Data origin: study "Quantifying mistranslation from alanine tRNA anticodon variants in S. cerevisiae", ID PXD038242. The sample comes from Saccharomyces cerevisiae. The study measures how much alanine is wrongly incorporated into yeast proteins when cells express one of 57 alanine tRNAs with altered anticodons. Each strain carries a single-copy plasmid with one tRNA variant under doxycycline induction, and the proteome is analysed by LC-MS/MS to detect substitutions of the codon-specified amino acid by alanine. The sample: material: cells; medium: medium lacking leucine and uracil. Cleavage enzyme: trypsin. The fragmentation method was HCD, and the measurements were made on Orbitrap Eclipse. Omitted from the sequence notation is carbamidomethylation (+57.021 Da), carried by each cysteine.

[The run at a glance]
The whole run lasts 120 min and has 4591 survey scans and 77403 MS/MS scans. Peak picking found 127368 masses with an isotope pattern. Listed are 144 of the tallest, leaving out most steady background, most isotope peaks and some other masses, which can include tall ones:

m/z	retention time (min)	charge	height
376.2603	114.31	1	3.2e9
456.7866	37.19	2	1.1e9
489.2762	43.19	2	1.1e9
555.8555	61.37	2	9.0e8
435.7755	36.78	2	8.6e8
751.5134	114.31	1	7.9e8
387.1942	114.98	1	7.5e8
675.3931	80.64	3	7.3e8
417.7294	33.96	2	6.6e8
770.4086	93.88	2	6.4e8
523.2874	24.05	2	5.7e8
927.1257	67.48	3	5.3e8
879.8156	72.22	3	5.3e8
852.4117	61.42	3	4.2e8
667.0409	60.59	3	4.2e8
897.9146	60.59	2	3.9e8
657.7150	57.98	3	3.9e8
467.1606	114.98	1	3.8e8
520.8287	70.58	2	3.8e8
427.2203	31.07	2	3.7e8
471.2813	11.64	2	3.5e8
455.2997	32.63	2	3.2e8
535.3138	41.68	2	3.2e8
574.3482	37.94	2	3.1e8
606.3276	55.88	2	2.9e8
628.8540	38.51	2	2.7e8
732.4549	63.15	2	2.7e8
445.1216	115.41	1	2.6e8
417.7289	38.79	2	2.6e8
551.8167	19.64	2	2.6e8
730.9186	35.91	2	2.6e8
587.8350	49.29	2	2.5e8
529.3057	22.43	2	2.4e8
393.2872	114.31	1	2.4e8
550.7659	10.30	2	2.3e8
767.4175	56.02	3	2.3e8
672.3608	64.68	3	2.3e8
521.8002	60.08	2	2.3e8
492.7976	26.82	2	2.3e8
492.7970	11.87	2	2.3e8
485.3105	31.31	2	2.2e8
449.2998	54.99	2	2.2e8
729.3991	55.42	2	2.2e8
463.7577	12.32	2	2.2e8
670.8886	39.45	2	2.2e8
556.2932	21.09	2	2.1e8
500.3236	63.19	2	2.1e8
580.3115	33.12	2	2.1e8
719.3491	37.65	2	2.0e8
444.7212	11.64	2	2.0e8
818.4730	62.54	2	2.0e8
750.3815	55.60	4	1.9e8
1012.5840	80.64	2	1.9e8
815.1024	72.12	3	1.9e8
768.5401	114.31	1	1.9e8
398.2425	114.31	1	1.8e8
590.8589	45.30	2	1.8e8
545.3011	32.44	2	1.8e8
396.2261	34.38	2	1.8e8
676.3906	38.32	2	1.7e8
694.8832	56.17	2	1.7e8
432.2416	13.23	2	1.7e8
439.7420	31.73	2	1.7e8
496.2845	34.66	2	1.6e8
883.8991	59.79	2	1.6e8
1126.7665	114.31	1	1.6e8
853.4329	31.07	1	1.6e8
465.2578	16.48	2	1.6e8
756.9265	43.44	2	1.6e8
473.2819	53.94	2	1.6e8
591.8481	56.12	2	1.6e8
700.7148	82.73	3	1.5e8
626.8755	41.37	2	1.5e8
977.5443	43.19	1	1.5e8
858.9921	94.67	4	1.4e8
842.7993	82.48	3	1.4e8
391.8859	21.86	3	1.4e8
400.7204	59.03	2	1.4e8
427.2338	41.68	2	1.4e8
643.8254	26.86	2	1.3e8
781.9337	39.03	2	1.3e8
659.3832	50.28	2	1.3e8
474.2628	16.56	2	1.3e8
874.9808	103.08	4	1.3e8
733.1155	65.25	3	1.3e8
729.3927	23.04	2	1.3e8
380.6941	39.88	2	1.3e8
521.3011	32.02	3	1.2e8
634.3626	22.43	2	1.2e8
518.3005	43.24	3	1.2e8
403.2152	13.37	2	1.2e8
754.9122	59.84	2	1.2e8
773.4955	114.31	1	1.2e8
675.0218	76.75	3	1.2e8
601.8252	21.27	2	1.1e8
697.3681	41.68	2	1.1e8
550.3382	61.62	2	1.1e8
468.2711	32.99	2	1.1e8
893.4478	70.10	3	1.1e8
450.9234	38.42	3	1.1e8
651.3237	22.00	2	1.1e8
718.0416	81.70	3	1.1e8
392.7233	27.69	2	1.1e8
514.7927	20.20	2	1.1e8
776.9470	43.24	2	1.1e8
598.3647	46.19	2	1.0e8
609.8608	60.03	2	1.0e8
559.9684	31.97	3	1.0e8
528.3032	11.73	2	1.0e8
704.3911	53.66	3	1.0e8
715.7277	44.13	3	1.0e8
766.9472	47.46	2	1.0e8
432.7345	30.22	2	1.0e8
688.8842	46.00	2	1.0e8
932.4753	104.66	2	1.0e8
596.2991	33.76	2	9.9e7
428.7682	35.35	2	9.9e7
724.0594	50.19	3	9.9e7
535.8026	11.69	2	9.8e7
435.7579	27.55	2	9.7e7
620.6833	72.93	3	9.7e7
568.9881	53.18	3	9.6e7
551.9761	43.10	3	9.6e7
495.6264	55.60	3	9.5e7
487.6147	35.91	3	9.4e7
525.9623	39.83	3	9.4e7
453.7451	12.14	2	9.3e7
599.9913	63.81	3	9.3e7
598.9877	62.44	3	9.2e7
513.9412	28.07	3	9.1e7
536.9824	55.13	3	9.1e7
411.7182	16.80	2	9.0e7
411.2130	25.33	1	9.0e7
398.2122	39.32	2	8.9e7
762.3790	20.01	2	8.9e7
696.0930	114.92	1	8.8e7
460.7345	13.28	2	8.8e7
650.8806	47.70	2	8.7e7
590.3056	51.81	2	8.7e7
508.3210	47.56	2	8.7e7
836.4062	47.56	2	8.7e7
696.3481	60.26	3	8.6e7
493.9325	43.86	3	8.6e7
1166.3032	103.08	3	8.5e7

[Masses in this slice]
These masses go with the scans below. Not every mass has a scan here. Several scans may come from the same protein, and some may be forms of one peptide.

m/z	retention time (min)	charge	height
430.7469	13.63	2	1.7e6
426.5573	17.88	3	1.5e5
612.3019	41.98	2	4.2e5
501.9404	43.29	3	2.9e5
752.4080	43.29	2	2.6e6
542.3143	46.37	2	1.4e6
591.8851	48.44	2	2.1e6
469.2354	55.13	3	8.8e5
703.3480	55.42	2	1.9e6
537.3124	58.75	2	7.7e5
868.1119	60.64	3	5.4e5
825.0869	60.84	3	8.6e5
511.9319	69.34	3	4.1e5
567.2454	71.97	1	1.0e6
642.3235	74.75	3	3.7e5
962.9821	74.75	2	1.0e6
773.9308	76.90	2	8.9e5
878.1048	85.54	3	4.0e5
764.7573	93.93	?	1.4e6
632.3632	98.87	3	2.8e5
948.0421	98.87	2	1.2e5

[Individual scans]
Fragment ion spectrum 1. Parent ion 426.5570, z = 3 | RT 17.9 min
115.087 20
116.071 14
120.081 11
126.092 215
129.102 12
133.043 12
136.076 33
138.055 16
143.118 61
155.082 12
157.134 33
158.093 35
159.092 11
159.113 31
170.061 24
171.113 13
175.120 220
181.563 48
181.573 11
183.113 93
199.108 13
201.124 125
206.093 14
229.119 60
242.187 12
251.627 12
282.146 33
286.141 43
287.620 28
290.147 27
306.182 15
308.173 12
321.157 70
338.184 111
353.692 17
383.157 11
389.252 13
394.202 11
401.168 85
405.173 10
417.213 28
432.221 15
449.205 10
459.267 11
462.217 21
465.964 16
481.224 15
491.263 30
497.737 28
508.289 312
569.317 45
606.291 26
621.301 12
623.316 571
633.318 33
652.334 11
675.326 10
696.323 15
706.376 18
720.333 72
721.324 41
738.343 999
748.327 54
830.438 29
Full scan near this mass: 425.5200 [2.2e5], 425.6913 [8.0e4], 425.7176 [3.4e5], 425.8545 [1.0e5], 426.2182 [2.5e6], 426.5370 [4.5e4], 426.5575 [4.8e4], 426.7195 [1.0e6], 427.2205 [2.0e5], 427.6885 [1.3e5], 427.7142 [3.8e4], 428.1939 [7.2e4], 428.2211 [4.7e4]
Call: GIIAGCHGLSHR, probability 0.90
From: Retrograde regulation protein 2 (RTG2, P32608)
Peaks accounted for:
| m/z | ion |
|---|---|
| 133.043 | imm. C(cam) |
| 143.118 | a2 |
| 158.093 | y1-17 |
| 171.113 | b2 |
| 175.120 | y1 |
| 353.692 | y6^2+ |
| 462.217 | y8^2+ |
| 497.737 | y9^2+ |
| 569.317 | y5 |
| 706.376 | y6 |

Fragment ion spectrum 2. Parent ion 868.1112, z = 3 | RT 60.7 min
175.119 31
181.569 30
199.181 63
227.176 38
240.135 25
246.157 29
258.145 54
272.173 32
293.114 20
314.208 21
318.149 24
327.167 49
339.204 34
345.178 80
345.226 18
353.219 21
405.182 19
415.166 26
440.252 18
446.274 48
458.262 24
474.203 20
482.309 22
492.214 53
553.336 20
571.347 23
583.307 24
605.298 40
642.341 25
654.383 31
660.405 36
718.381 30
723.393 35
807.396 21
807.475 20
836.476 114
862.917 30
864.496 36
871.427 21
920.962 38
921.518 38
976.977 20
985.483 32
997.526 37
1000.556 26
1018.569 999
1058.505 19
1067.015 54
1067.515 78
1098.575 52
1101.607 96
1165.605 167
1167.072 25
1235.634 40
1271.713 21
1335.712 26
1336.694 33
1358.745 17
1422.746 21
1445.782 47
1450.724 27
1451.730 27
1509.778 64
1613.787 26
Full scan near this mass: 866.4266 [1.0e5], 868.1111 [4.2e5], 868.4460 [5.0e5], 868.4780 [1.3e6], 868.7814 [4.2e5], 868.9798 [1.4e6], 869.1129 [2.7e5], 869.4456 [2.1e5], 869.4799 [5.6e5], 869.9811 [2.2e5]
Call: VGLSLYEVQYNTHTNAK(ac)CPIPR, probability 0.99
From: Retrograde regulation protein 2 (RTG2, P32608)
Peaks accounted for:
| m/z | ion |
|---|---|
| 175.119 | y1 |
| 272.173 | y2 |
| 339.204 | b4-18 |
| 482.309 | y4 |
| 642.341 | y5 |
| 807.396 | y13^2+ |
| 862.917 | y14-17^2+ |
| 871.427 | y14^2+ |
| 920.962 | y15^2+ |
| 976.977 | y16-17^2+ |
| 985.483 | y16^2+ |
| 997.526 | y8 |
| 1058.505 | y17-17^2+ |
| 1067.015 | y17^2+ |
| 1067.515 | y17^2+ isotope |
| 1098.575 | y9 |
| 1167.072 | y19^2+ |
| 1235.634 | y10 |
| 1336.694 | y11 |
| 1450.724 | y12 |
| 1451.730 | y12 isotope |
| 1613.787 | y13 |

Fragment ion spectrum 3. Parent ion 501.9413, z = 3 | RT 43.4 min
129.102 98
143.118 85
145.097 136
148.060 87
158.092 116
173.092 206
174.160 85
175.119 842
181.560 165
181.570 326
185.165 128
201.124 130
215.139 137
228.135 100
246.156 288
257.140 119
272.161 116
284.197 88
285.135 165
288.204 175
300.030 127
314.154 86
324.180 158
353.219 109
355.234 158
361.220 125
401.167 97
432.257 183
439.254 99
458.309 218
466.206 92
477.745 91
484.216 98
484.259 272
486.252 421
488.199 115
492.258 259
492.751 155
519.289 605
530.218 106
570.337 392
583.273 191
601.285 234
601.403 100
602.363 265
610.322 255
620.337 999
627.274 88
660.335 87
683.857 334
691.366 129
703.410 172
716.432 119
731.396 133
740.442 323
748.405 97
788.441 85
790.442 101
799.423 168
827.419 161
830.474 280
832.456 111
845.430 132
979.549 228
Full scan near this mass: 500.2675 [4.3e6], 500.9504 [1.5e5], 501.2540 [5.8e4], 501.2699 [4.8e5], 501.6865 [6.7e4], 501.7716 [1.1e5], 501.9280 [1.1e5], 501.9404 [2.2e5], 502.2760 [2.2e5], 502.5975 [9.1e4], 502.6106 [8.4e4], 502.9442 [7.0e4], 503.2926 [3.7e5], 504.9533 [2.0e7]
Call: ISK(ac)DDLK(ac)TSASVR, probability 0.90
From: Retrograde regulation protein 2 (RTG2, P32608)
Peaks accounted for:
| m/z | ion |
|---|---|
| 143.118 | imm. K(ac) |
| 158.092 | y1-17 |
| 175.119 | y1 |
| 201.124 | b2 |
| 353.219 | b3-18 |
| 361.220 | y3 |
| 401.167 | int. K(ac)DD |
| 432.257 | y4 |
| 484.259 | b8-18^2+ |
| 486.252 | b4 |
| 488.199 | int. SK(ac)DD |
| 519.289 | y5 |
| 583.273 | b5-18 |
| 601.285 | b5 |
| 620.337 | y6 |
| 790.442 | y7 |

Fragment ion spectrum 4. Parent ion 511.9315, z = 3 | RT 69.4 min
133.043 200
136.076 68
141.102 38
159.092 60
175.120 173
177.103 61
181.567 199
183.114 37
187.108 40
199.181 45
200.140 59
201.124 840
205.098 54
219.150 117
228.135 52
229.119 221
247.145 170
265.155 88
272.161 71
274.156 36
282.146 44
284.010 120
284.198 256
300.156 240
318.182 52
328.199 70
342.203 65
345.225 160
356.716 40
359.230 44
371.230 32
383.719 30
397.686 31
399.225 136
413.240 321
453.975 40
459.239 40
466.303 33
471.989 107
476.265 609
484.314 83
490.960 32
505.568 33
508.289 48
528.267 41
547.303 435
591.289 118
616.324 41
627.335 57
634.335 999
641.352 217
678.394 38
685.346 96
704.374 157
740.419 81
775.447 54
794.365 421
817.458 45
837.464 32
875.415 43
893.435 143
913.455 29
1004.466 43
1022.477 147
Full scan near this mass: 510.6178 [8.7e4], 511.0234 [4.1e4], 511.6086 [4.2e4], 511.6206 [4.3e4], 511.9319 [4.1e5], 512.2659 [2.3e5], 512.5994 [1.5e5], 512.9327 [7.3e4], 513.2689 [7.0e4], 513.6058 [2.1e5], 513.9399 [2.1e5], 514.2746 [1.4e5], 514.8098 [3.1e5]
Call: DIIK(ac)EVCSAMK(ac)R, probability 0.90
From: Retrograde regulation protein 2 (RTG2, P32608)
Peaks accounted for:
| m/z | ion |
|---|---|
| 133.043 | imm. C(cam) |
| 175.120 | y1 |
| 201.124 | a2 |
| 229.119 | b2 |
| 272.161 | int. K(ac)E-28 |
| 274.156 | y4^2+ |
| 282.146 | int. K(ac)E-18 |
| 284.198 | int. IK(ac) |
| 300.156 | int. K(ac)E |
| 328.199 | y2-17 |
| 342.203 | b3 |
| 345.225 | y2 |
| 397.686 | y6^2+ |
| 399.225 | int. K(ac)EV |
| 413.240 | int. IK(ac)E |
| 459.239 | y3-17 |
| 476.265 | y3 |
| 547.303 | y4 |
| 616.324 | y5-18 |
| 634.335 | y5 |
| 641.352 | b5 |
| 740.419 | b6 |
| 794.365 | y6 |
| 893.435 | y7 |
| 1004.466 | y8-18 |
| 1022.477 | y8 |

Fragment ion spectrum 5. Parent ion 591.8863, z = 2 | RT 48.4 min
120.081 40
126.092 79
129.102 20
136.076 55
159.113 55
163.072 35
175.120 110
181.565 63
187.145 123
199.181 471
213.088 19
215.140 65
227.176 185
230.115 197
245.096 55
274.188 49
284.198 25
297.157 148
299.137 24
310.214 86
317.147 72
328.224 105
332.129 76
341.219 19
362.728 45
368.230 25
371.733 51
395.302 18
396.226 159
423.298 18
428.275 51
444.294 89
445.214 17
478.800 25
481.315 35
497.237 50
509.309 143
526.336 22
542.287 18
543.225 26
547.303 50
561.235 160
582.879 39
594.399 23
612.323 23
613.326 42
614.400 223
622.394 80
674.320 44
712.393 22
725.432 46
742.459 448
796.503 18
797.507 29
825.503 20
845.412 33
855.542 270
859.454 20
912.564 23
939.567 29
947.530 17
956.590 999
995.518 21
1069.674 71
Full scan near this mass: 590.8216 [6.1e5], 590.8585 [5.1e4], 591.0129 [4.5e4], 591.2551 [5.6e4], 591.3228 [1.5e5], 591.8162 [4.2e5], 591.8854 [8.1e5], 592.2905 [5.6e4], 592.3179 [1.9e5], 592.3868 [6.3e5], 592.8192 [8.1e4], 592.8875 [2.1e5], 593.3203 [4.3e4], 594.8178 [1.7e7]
Call: IITLQK(ac)K(ac)VR, probability 0.90
From: Retrograde regulation protein 2 (RTG2, P32608)
Peaks accounted for:
| m/z | ion |
|---|---|
| 126.092 | imm. K(ac)-17 |
| 175.120 | y1 |
| 187.145 | int. IT-28 |
| 199.181 | a2 |
| 215.140 | int. IT |
| 227.176 | b2 |
| 274.188 | y2 |
| 310.214 | b3-18 |
| 328.224 | b3 |
| 341.219 | int. K(ac)K(ac) |
| 371.733 | y5^2+ |
| 423.298 | b4-18 |
| 428.275 | y6^2+ |
| 444.294 | y3 |
| 478.800 | y7^2+ |
| 526.336 | y8-18^2+ |
| 582.879 | p-18^2+ |
| 614.400 | y4 |
| 725.432 | y5-17 |
| 742.459 | y5 |
| 855.542 | y6 |
| 939.567 | y7-17 |
| 956.590 | y7 |
| 1069.674 | y8 |

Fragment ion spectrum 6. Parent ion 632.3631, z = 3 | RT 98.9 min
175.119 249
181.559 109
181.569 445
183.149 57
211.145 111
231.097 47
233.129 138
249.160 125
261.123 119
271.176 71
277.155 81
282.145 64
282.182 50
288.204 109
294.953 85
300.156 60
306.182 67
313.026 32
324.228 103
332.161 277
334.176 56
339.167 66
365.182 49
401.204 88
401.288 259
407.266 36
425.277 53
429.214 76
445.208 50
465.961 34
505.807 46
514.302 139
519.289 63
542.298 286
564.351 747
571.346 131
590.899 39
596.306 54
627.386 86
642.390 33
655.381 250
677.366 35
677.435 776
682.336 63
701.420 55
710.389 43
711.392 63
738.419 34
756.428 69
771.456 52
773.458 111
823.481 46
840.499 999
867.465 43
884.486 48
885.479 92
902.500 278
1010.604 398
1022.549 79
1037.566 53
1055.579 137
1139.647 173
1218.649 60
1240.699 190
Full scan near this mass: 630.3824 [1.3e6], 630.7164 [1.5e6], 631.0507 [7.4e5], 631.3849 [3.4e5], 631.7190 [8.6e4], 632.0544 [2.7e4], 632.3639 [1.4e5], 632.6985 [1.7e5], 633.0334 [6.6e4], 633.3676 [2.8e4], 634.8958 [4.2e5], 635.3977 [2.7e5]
Call: PYAPLLTEK(ac)YLYLLR, probability 0.99
From: Retrograde regulation protein 2 (RTG2, P32608)
Peaks accounted for:
| m/z | ion |
|---|---|
| 175.119 | y1 |
| 183.149 | int. PL-28 |
| 211.145 | int. PL |
| 231.097 | int. TE |
| 233.129 | a2 |
| 249.160 | int. YL-28 |
| 261.123 | b2 |
| 271.176 | y2-17 |
| 277.155 | int. YL |
| 282.145 | int. EK(ac)-18 |
| 282.182 | int. APL |
| 288.204 | y2 |
| 300.156 | int. EK(ac) |
| 306.182 | int. K(ac)Y-28 |
| 324.228 | int. PLL |
| 332.161 | b3 |
| 334.176 | int. K(ac)Y |
| 401.204 | int. TEK(ac) |
| 401.288 | y3 |
| 425.277 | int. PLLT |
| 429.214 | b4 |
| 505.807 | y7^2+ |
| 514.302 | a5 |
| 519.289 | b9-18^2+ |
| 542.298 | b5 |
| 564.351 | y4 |
| 627.386 | a6 |
| 655.381 | b6 |
| 677.435 | y5 |
| 738.419 | b7-18 |
| 756.428 | b7 |
| 773.458 | y12-18^2+ |
| 840.499 | y6 |
| 867.465 | b8-18 |
| 885.479 | b8 |
| 1010.604 | y7 |
| 1037.566 | b9-18 |
| 1055.579 | b9 |
| 1139.647 | y8 |
| 1218.649 | b10 |
| 1240.699 | y9 |

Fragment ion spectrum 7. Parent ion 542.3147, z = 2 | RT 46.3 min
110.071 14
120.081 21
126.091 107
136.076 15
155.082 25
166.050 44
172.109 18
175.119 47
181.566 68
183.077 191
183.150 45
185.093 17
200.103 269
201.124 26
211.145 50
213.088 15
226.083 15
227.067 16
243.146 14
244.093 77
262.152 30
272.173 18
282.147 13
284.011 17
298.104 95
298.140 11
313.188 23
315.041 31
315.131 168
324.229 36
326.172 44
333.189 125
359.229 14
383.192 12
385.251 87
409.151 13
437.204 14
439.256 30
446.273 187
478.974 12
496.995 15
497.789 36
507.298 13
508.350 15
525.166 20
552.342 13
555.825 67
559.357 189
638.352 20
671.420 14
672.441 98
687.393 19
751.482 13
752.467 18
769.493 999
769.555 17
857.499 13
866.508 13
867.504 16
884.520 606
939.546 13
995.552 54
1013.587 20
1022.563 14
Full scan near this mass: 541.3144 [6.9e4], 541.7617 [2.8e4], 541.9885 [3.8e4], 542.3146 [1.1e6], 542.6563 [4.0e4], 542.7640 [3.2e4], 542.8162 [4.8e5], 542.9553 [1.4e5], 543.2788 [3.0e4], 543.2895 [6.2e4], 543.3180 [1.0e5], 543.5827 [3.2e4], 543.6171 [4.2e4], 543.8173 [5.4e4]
Call: AQDPLLIASR, probability 0.99
From: Retrograde regulation protein 2 (RTG2, P32608)
Peaks accounted for:
| m/z | ion |
|---|---|
| 172.109 | a2 |
| 175.119 | y1 |
| 183.077 | b2-17 |
| 183.150 | int. PL-28 |
| 185.093 | int. DP-28 |
| 200.103 | b2 |
| 211.145 | int. PL |
| 213.088 | int. DP |
| 244.093 | int. QD |
| 262.152 | y2 |
| 298.104 | b3-17 |
| 315.131 | b3 |
| 324.229 | int. PLL |
| 326.172 | int. DPL |
| 333.189 | y3 |
| 385.251 | y7^2+ |
| 439.256 | int. DPLL |
| 446.273 | y4 |
| 497.789 | y9-18^2+ |
| 508.350 | int. PLLIA |
| 559.357 | y5 |
| 638.352 | b6 |
| 672.441 | y6 |
| 751.482 | y7-18 |
| 752.467 | y7-17 |
| 769.493 | y7 |
| 866.508 | y8-18 |
| 884.520 | y8 |
| 995.552 | y9-17 |

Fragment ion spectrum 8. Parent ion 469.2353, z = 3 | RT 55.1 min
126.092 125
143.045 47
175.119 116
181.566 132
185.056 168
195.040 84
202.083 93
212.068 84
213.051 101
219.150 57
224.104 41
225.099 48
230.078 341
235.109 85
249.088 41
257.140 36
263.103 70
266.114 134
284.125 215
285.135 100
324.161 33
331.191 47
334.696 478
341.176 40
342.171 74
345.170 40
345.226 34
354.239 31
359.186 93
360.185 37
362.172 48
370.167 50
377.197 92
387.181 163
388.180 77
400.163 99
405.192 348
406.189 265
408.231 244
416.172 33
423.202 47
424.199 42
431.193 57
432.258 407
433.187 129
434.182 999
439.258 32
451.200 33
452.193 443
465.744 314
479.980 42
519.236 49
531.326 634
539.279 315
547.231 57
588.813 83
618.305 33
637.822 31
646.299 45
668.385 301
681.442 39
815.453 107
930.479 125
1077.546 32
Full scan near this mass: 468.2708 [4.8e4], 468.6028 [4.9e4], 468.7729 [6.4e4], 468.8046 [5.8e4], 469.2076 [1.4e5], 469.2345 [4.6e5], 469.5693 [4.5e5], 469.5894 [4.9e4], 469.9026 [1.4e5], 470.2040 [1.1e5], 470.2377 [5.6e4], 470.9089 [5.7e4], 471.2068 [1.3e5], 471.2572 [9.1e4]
Call: DNVFDFHVSK(ac)R, probability 0.99
From: Retrograde regulation protein 2 (RTG2, P32608)
Peaks accounted for:
| m/z | ion |
|---|---|
| 126.092 | imm. K(ac)-17 |
| 175.119 | y1 |
| 202.083 | a2 |
| 212.068 | b2-18 |
| 213.051 | b2-17 |
| 230.078 | b2 |
| 235.109 | int. FD-28 |
| 257.140 | int. FH-28 |
| 263.103 | int. FD |
| 285.135 | int. FH |
| 334.696 | y5^2+ |
| 345.226 | y2 |
| 362.172 | int. VFD |
| 400.163 | int. DFH |
| 408.231 | y6^2+ |
| 432.258 | y3 |
| 465.744 | y7^2+ |
| 531.326 | y4 |
| 539.279 | y8^2+ |
| 547.231 | int. FDFH |
| 588.813 | y9^2+ |
| 668.385 | y5 |
| 815.453 | y6 |
| 930.479 | y7 |
| 1077.546 | y8 |

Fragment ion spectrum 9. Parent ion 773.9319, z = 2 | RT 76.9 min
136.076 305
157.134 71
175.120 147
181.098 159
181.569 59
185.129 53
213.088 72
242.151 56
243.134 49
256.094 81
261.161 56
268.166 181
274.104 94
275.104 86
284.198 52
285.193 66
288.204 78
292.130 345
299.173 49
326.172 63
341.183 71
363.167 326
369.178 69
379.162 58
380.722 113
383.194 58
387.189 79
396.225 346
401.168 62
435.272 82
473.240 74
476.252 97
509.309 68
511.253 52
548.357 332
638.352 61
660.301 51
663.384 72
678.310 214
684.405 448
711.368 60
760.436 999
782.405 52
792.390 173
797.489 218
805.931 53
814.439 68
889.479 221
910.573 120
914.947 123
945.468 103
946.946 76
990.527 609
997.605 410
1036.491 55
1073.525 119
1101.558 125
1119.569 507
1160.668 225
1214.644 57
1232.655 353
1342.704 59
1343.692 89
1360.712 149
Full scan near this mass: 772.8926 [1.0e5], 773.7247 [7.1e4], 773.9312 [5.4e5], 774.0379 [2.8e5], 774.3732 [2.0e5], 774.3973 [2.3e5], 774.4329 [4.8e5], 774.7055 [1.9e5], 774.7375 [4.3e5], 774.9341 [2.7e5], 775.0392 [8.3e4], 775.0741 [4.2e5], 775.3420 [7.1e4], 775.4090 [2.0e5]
Call: EGSLYSLLPK(ac)EIR, probability 0.99
From: Retrograde regulation protein 2 (RTG2, P32608)
Peaks accounted for:
| m/z | ion |
|---|---|
| 136.076 | imm. Y |
| 175.120 | y1 |
| 256.094 | b3-18 |
| 274.104 | b3 |
| 288.204 | y2 |
| 369.178 | b4-18 |
| 387.189 | b4 |
| 684.405 | y5 |
| 797.489 | y6 |
| 910.573 | y7 |
| 997.605 | y8 |
| 1160.668 | y9 |

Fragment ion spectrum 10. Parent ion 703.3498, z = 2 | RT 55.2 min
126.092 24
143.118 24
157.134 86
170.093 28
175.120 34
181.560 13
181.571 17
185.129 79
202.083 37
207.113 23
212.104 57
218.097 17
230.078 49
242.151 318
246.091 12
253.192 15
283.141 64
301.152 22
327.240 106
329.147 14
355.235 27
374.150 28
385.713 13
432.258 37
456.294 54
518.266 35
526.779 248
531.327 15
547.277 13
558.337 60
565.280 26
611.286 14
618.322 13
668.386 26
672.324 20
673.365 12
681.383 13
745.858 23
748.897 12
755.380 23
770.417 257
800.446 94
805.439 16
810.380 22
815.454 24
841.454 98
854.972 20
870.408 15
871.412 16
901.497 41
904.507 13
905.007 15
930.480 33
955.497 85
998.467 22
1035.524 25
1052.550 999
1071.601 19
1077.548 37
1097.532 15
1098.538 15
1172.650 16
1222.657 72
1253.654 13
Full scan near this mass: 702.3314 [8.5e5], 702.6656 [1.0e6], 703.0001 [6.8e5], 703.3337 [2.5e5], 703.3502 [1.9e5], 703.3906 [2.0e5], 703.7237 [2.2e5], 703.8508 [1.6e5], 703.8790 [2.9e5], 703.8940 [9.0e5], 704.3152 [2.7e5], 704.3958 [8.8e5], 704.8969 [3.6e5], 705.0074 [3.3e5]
The same neutral mass as scan 8, at another charge and at about the same time. Recurring here: scan 8's b2, y1, y3, y4, y5, y6, y7 and y8.
Call: DNVFDFHVSK(ac)R, probability 0.90
From: Retrograde regulation protein 2 (RTG2, P32608)
Peaks accounted for:
| m/z | ion |
|---|---|
| 126.092 | imm. K(ac)-17 |
| 143.118 | imm. K(ac) |
| 175.120 | y1 |
| 202.083 | a2 |
| 230.078 | b2 |
| 301.152 | a3 |
| 329.147 | b3 |
| 432.258 | y3 |
| 531.327 | y4 |
| 668.386 | y5 |
| 815.454 | y6 |
| 930.480 | y7 |
| 1077.548 | y8 |

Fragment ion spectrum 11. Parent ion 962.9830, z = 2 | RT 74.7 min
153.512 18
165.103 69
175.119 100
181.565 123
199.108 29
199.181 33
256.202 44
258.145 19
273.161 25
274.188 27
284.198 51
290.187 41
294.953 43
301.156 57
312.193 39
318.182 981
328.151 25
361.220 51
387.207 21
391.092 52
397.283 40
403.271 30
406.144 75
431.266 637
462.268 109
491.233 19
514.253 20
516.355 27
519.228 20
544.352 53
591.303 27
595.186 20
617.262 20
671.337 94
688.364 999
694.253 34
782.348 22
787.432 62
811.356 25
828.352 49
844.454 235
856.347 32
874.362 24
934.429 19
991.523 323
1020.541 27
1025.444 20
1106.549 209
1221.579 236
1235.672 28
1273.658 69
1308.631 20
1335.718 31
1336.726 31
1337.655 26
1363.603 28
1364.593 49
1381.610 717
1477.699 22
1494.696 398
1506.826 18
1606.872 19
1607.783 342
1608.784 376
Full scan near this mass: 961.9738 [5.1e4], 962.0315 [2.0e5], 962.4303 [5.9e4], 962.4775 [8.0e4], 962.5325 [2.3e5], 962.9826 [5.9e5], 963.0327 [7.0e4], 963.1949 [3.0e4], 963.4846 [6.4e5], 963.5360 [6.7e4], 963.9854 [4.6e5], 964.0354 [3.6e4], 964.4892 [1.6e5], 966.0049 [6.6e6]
Call: FK(ac)LICDDFGVPETSVR, probability 0.99
From: Retrograde regulation protein 2 (RTG2, P32608)
Peaks accounted for:
| m/z | ion |
|---|---|
| 175.119 | y1 |
| 256.202 | int. K(ac)L-28 |
| 274.188 | y2 |
| 284.198 | int. K(ac)L |
| 290.187 | a2 |
| 301.156 | b2-17 |
| 318.182 | b2 |
| 328.151 | int. PET |
| 361.220 | y3 |
| 387.207 | int. LIC |
| 391.092 | int. CDD |
| 397.283 | int. K(ac)LI |
| 403.271 | a3 |
| 431.266 | b3 |
| 462.268 | y4 |
| 514.253 | int. PETSV |
| 516.355 | a4 |
| 544.352 | b4 |
| 671.337 | y6-17 |
| 688.364 | y6 |
| 787.432 | y7 |
| 844.454 | y8 |
| 934.429 | b7 |
| 991.523 | y9 |
| 1106.549 | y10 |
| 1221.579 | y11 |
| 1363.603 | y12-18 |
| 1364.593 | y12-17 |
| 1381.610 | y12 |
| 1494.696 | y13 |
| 1607.783 | y14 |
| 1608.784 | y14 isotope |

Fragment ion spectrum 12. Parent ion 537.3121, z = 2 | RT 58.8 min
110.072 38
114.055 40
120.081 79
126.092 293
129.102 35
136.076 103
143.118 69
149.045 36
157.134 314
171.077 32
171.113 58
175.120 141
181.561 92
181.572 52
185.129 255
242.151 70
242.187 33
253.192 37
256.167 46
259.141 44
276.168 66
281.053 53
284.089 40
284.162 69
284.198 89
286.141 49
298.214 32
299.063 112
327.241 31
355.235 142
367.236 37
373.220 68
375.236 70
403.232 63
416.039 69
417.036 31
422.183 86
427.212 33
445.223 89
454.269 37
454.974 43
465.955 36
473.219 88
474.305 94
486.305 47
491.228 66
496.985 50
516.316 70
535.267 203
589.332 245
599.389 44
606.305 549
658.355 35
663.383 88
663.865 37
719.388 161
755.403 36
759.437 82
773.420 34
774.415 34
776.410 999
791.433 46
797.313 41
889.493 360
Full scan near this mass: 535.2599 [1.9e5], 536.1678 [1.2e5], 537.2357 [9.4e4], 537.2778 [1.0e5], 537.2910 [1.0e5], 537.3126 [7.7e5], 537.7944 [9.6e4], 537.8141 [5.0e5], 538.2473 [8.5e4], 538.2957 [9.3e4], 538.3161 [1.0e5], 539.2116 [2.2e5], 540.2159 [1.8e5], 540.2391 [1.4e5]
Call: ALIGIALCSR, probability 0.99
From: Retrograde regulation protein 2 (RTG2, P32608)
Peaks accounted for:
| m/z | ion |
|---|---|
| 143.118 | int. IG-28 |
| 157.134 | a2 |
| 171.113 | int. IG |
| 175.120 | y1 |
| 185.129 | b2 |
| 242.151 | int. GIA |
| 284.198 | int. LIG |
| 298.214 | b3 |
| 327.241 | a4 |
| 355.235 | b4 |
| 422.183 | y3 |
| 535.267 | y4 |
| 606.305 | y5 |
| 719.388 | y6 |
| 776.410 | y7 |
| 889.493 | y8 |

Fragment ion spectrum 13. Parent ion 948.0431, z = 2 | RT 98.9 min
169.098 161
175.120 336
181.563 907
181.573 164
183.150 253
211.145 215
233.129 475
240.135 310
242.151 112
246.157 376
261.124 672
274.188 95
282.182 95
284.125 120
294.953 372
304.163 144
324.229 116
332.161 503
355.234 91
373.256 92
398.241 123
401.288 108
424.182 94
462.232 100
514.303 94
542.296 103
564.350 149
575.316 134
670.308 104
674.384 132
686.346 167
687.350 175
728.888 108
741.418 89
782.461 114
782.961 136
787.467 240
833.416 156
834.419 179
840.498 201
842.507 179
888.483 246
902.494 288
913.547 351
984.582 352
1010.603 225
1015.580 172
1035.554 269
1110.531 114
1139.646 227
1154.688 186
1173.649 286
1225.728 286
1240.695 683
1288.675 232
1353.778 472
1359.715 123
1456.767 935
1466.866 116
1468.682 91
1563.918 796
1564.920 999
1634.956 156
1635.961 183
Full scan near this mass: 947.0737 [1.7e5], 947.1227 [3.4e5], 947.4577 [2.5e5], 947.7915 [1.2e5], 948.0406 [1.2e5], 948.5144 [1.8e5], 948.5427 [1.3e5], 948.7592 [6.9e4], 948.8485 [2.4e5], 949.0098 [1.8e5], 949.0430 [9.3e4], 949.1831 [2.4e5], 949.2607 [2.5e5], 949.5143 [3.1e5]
The same neutral mass as scan 6, at another charge and at about the same time. The peaks in common include that scan's b5, y1, y3, y4, y6, y7, y8 and y9.
Call: PYAPLLTEK(ac)YLYLLR, probability 0.99
From: Retrograde regulation protein 2 (RTG2, P32608)
Peaks accounted for:
| m/z | ion |
|---|---|
| 175.120 | y1 |
| 233.129 | a2 |
| 261.124 | b2 |
| 282.182 | int. APL |
| 304.163 | a3 |
| 324.229 | int. PLL |
| 332.161 | b3 |
| 401.288 | y3 |
| 514.303 | a5 |
| 542.296 | b5 |
| 564.350 | y4 |
| 782.461 | y12^2+ |
| 782.961 | y12^2+ isotope |
| 840.498 | y6 |
| 1010.603 | y7 |
| 1139.646 | y8 |
| 1240.695 | y9 |
| 1353.778 | y10 |
| 1466.866 | y11 |
| 1563.918 | y12 |
| 1564.920 | y12 isotope |
| 1634.956 | y13 |
| 1635.961 | y13 isotope |

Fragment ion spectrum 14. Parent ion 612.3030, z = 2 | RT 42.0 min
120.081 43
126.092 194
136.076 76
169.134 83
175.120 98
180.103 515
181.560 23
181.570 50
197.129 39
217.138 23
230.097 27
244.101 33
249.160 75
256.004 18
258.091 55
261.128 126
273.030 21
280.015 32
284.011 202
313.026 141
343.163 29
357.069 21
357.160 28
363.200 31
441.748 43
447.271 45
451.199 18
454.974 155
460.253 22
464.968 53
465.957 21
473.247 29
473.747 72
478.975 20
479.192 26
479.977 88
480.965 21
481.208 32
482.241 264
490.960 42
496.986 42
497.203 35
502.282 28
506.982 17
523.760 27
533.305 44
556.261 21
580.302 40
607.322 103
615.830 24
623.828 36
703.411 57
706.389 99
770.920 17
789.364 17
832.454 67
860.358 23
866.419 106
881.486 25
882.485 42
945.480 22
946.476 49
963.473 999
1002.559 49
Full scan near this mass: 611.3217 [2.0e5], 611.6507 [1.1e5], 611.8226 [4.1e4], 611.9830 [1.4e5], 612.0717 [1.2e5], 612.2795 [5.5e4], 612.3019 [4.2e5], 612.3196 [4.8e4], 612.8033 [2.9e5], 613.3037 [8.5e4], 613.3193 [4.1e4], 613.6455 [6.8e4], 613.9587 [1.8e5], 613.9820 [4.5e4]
Call: IM(ox)PCVFK(ac)DR, probability 0.99
From: Retrograde regulation protein 2 (RTG2, P32608)
Peaks accounted for:
| m/z | ion |
|---|---|
| 120.081 | imm. F |
| 126.092 | imm. K(ac)-17 |
| 175.120 | y1 |
| 197.129 | b2-64 |
| 261.128 | b2 |
| 357.160 | int. PCV |
| 460.253 | y3 |
| 482.241 | y7^2+ |
| 580.302 | p-64^2+ |
| 607.322 | y4 |
| 706.389 | y5 |
| 789.364 | int. PCVFK(ac)D |
| 866.419 | y6 |
| 963.473 | y7 |

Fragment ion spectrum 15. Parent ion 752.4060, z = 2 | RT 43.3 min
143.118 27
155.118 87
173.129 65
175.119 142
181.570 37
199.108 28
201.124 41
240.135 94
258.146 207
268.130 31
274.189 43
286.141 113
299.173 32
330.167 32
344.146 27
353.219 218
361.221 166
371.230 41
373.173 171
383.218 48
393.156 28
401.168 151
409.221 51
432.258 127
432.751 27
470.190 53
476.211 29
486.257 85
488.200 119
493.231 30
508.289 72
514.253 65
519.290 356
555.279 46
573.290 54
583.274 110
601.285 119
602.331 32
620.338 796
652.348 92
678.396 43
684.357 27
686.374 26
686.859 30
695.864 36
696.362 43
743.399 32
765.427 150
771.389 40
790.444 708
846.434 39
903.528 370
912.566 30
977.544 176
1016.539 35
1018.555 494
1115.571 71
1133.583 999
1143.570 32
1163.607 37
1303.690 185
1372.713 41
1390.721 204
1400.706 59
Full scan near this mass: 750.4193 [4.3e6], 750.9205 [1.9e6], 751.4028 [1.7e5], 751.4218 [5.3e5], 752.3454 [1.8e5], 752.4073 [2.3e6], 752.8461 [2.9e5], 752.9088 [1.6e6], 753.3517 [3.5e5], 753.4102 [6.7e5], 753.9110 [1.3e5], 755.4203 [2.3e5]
Same neutral mass as scan 3, at another charge and at about the same time. Recurring here: that scan's b4, b5, y1, y3, y4, y5, y6 and y7.
Call: ISK(ac)DDLK(ac)TSASVR, probability 0.90
From: Retrograde regulation protein 2 (RTG2, P32608)
Peaks accounted for:
| m/z | ion |
|---|---|
| 143.118 | imm. K(ac) |
| 173.129 | a2 |
| 175.119 | y1 |
| 201.124 | b2 |
| 240.135 | int. SK(ac)-18 |
| 258.146 | int. SK(ac) |
| 274.189 | y2 |
| 286.141 | int. K(ac)D |
| 344.146 | int. DDL |
| 353.219 | b3-18 |
| 361.221 | y3 |
| 371.230 | b3 |
| 373.173 | int. SK(ac)D |
| 401.168 | int. K(ac)DD |
| 432.258 | y4 |
| 486.257 | b4 |
| 488.200 | int. SK(ac)DD |
| 514.253 | int. K(ac)DDL |
| 519.290 | y5 |
| 573.290 | a5 |
| 583.274 | b5-18 |
| 601.285 | b5 |
| 602.331 | y6-18 |
| 620.338 | y6 |
| 652.348 | y11^2+ |
| 686.859 | y12-18^2+ |
| 695.864 | y12^2+ |
| 696.362 | b6-18 |
| 743.399 | p-18^2+ |
| 790.444 | y7 |
| 903.528 | y8 |
| 1018.555 | y9 |
| 1115.571 | y10-18 |
| 1133.583 | y10 |
| 1303.690 | y11 |
| 1372.713 | y12-18 |
| 1390.721 | y12 |

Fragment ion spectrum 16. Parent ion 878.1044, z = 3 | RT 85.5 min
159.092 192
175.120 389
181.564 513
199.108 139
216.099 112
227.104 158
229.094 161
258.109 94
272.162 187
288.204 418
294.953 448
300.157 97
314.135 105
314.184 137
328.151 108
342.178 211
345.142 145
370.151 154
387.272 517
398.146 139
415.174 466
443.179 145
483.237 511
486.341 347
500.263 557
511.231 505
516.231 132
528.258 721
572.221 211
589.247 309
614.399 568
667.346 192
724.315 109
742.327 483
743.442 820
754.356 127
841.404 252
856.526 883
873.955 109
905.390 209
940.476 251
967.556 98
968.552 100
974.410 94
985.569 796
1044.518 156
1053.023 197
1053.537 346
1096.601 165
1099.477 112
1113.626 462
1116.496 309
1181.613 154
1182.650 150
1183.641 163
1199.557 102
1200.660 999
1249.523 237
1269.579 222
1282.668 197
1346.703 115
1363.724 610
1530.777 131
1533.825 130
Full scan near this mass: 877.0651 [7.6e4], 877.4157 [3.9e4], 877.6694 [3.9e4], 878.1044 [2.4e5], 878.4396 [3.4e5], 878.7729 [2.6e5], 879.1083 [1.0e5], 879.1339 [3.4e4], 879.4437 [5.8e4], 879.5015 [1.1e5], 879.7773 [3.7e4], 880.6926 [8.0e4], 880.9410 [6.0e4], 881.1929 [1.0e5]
Call: WGGNIPESEEK(ac)YSQELEQVVLR, probability 0.99
From: Retrograde regulation protein 2 (RTG2, P32608)
Peaks accounted for:
| m/z | ion |
|---|---|
| 159.092 | imm. W |
| 175.120 | y1 |
| 199.108 | int. PE-28 |
| 216.099 | int. SQ |
| 227.104 | int. PE |
| 229.094 | int. GGN |
| 258.109 | int. QE |
| 272.162 | int. EK(ac)-28 |
| 288.204 | y2 |
| 300.157 | int. EK(ac) |
| 314.135 | int. PES |
| 342.178 | int. GGNI |
| 345.142 | int. SQE |
| 387.272 | y3 |
| 398.146 | b4-17 |
| 415.174 | b4 |
| 443.179 | int. PESE |
| 486.341 | y4 |
| 500.263 | a5 |
| 511.231 | b5-17 |
| 516.231 | int. SEEK(ac) |
| 528.258 | b5 |
| 572.221 | int. PESEE |
| 614.399 | y5 |
| 742.327 | int. PESEEK(ac) |
| 743.442 | y6 |
| 754.356 | b7 |
| 856.526 | y7 |
| 967.556 | y8-18 |
| 968.552 | y8-17 |
| 985.569 | y8 |
| 1044.518 | y17-17^2+ |
| 1053.023 | y17^2+ |
| 1096.601 | y9-17 |
| 1099.477 | b10 |
| 1113.626 | y9 |
| 1182.650 | y10-18 |
| 1183.641 | y10-17 |
| 1200.660 | y10 |
| 1269.579 | b11 |
| 1346.703 | y11-17 |
| 1363.724 | y11 |
| 1533.825 | y12 |

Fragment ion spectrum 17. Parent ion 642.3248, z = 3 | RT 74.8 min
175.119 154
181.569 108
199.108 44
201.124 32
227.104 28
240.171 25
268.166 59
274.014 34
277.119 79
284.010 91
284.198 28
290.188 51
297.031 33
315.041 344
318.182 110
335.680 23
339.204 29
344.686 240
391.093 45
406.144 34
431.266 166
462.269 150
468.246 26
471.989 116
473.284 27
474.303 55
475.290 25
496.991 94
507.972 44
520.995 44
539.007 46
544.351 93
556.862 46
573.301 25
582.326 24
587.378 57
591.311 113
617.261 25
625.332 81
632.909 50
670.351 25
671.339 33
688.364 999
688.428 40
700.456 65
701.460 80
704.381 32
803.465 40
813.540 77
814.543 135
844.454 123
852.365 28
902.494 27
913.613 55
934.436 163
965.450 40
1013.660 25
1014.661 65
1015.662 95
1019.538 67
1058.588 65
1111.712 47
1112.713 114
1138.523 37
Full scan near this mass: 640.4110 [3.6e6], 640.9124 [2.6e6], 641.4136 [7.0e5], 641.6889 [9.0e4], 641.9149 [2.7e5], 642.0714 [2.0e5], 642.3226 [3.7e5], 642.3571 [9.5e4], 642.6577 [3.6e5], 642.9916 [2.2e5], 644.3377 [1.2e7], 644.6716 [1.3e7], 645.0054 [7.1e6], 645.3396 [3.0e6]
Same neutral mass as scan 11, in a different charge state and at about the same time. Recurring here: that scan's b2, b3, b4, b7, y1, y4, y6 and y8.
Call: FK(ac)LICDDFGVPETSVR, probability 0.90 / (ac)-FKLICDDFGVPETSVR, probability 0.10
The doubt is over which residue is modified.
From: Retrograde regulation protein 2 (RTG2, P32608)
Peaks accounted for (top candidate):
| m/z | ion |
|---|---|
| 175.119 | y1 |
| 199.108 | int. PE-28 |
| 227.104 | int. PE |
| 284.198 | int. K(ac)L |
| 290.188 | a2 |
| 318.182 | b2 |
| 335.680 | y6-18^2+ |
| 344.686 | y6^2+ |
| 391.093 | int. CDD |
| 431.266 | b3 |
| 462.269 | y4 |
| 544.351 | b4 |
| 573.301 | y5-18 |
| 591.311 | y5 |
| 670.351 | y6-18 |
| 671.339 | y6-17 |
| 688.364 | y6 |
| 704.381 | b5 |
| 844.454 | y8 |
| 934.436 | b7 |
| 1138.523 | b9 |

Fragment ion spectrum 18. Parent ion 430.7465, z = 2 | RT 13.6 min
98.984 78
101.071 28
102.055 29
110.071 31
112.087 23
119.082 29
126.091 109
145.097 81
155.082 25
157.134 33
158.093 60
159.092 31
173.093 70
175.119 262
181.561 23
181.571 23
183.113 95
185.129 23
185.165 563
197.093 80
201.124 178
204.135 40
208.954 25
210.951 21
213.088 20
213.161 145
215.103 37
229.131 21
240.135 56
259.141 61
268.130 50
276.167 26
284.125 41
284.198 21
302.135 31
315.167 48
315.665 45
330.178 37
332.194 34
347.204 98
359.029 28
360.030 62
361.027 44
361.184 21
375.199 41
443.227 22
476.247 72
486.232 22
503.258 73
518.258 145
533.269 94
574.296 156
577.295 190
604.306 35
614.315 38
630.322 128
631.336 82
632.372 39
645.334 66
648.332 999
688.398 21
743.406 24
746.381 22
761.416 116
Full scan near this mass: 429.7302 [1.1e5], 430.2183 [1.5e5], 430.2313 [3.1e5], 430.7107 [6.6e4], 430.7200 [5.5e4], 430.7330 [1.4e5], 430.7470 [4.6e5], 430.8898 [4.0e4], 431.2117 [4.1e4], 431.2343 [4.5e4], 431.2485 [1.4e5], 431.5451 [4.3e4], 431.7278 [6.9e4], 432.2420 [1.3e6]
Call: VIATEATR, probability 0.99
From: Retrograde regulation protein 2 (RTG2, P32608)
Peaks accounted for:
| m/z | ion |
|---|---|
| 102.055 | imm. E |
| 112.087 | imm. R-17 |
| 145.097 | int. AT-28 |
| 155.082 | int. AT-18 |
| 157.134 | int. IA-28 |
| 158.093 | y1-17 |
| 173.093 | int. AT |
| 175.119 | y1 |
| 185.129 | int. IA |
| 185.165 | a2 |
| 213.161 | b2 |
| 259.141 | y2-17 |
| 276.167 | y2 |
| 284.125 | int. ATE-18 |
| 284.198 | b3 |
| 302.135 | int. ATE |
| 315.665 | y6-18^2+ |
| 330.178 | y3-17 |
| 347.204 | y3 |
| 476.247 | y4 |
| 577.295 | y5 |
| 630.322 | y6-18 |
| 648.332 | y6 |
| 743.406 | y7-18 |
| 761.416 | y7 |

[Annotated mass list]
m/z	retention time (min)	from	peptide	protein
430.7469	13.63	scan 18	VIATEATR	RTG2
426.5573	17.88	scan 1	GIIAGCHGLSHR	RTG2
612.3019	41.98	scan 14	IM(ox)PCVFK(ac)DR	RTG2
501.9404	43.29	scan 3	ISK(ac)DDLK(ac)TSASVR	RTG2
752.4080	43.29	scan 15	ISK(ac)DDLK(ac)TSASVR	RTG2
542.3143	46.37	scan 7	AQDPLLIASR	RTG2
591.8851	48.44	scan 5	IITLQK(ac)K(ac)VR	RTG2
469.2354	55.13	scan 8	DNVFDFHVSK(ac)R	RTG2
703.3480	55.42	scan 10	DNVFDFHVSK(ac)R	RTG2
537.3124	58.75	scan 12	ALIGIALCSR	RTG2
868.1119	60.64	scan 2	VGLSLYEVQYNTHTNAK(ac)CPIPR	RTG2
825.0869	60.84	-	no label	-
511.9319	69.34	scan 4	DIIK(ac)EVCSAMK(ac)R	RTG2
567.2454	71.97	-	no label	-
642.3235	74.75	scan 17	FK(ac)LICDDFGVPETSVR (site uncertain)	RTG2
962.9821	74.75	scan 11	FK(ac)LICDDFGVPETSVR	RTG2
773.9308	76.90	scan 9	EGSLYSLLPK(ac)EIR	RTG2
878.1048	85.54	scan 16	WGGNIPESEEK(ac)YSQELEQVVLR	RTG2
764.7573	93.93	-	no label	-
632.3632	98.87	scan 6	PYAPLLTEK(ac)YLYLLR	RTG2
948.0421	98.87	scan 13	PYAPLLTEK(ac)YLYLLR	RTG2

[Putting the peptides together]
- Scans 1, 2, 3, 4, 5, 6, 7, 8, 9, 10, 11, 12, 13, 14, 15, 16, 17 and 18: 14 peptides of Retrograde regulation protein 2 (RTG2, P32608). These scans cover residues 43-109, 336-373, 419-430, 433-464, 499-509, 546-558 and 561-569 of its 588 residues.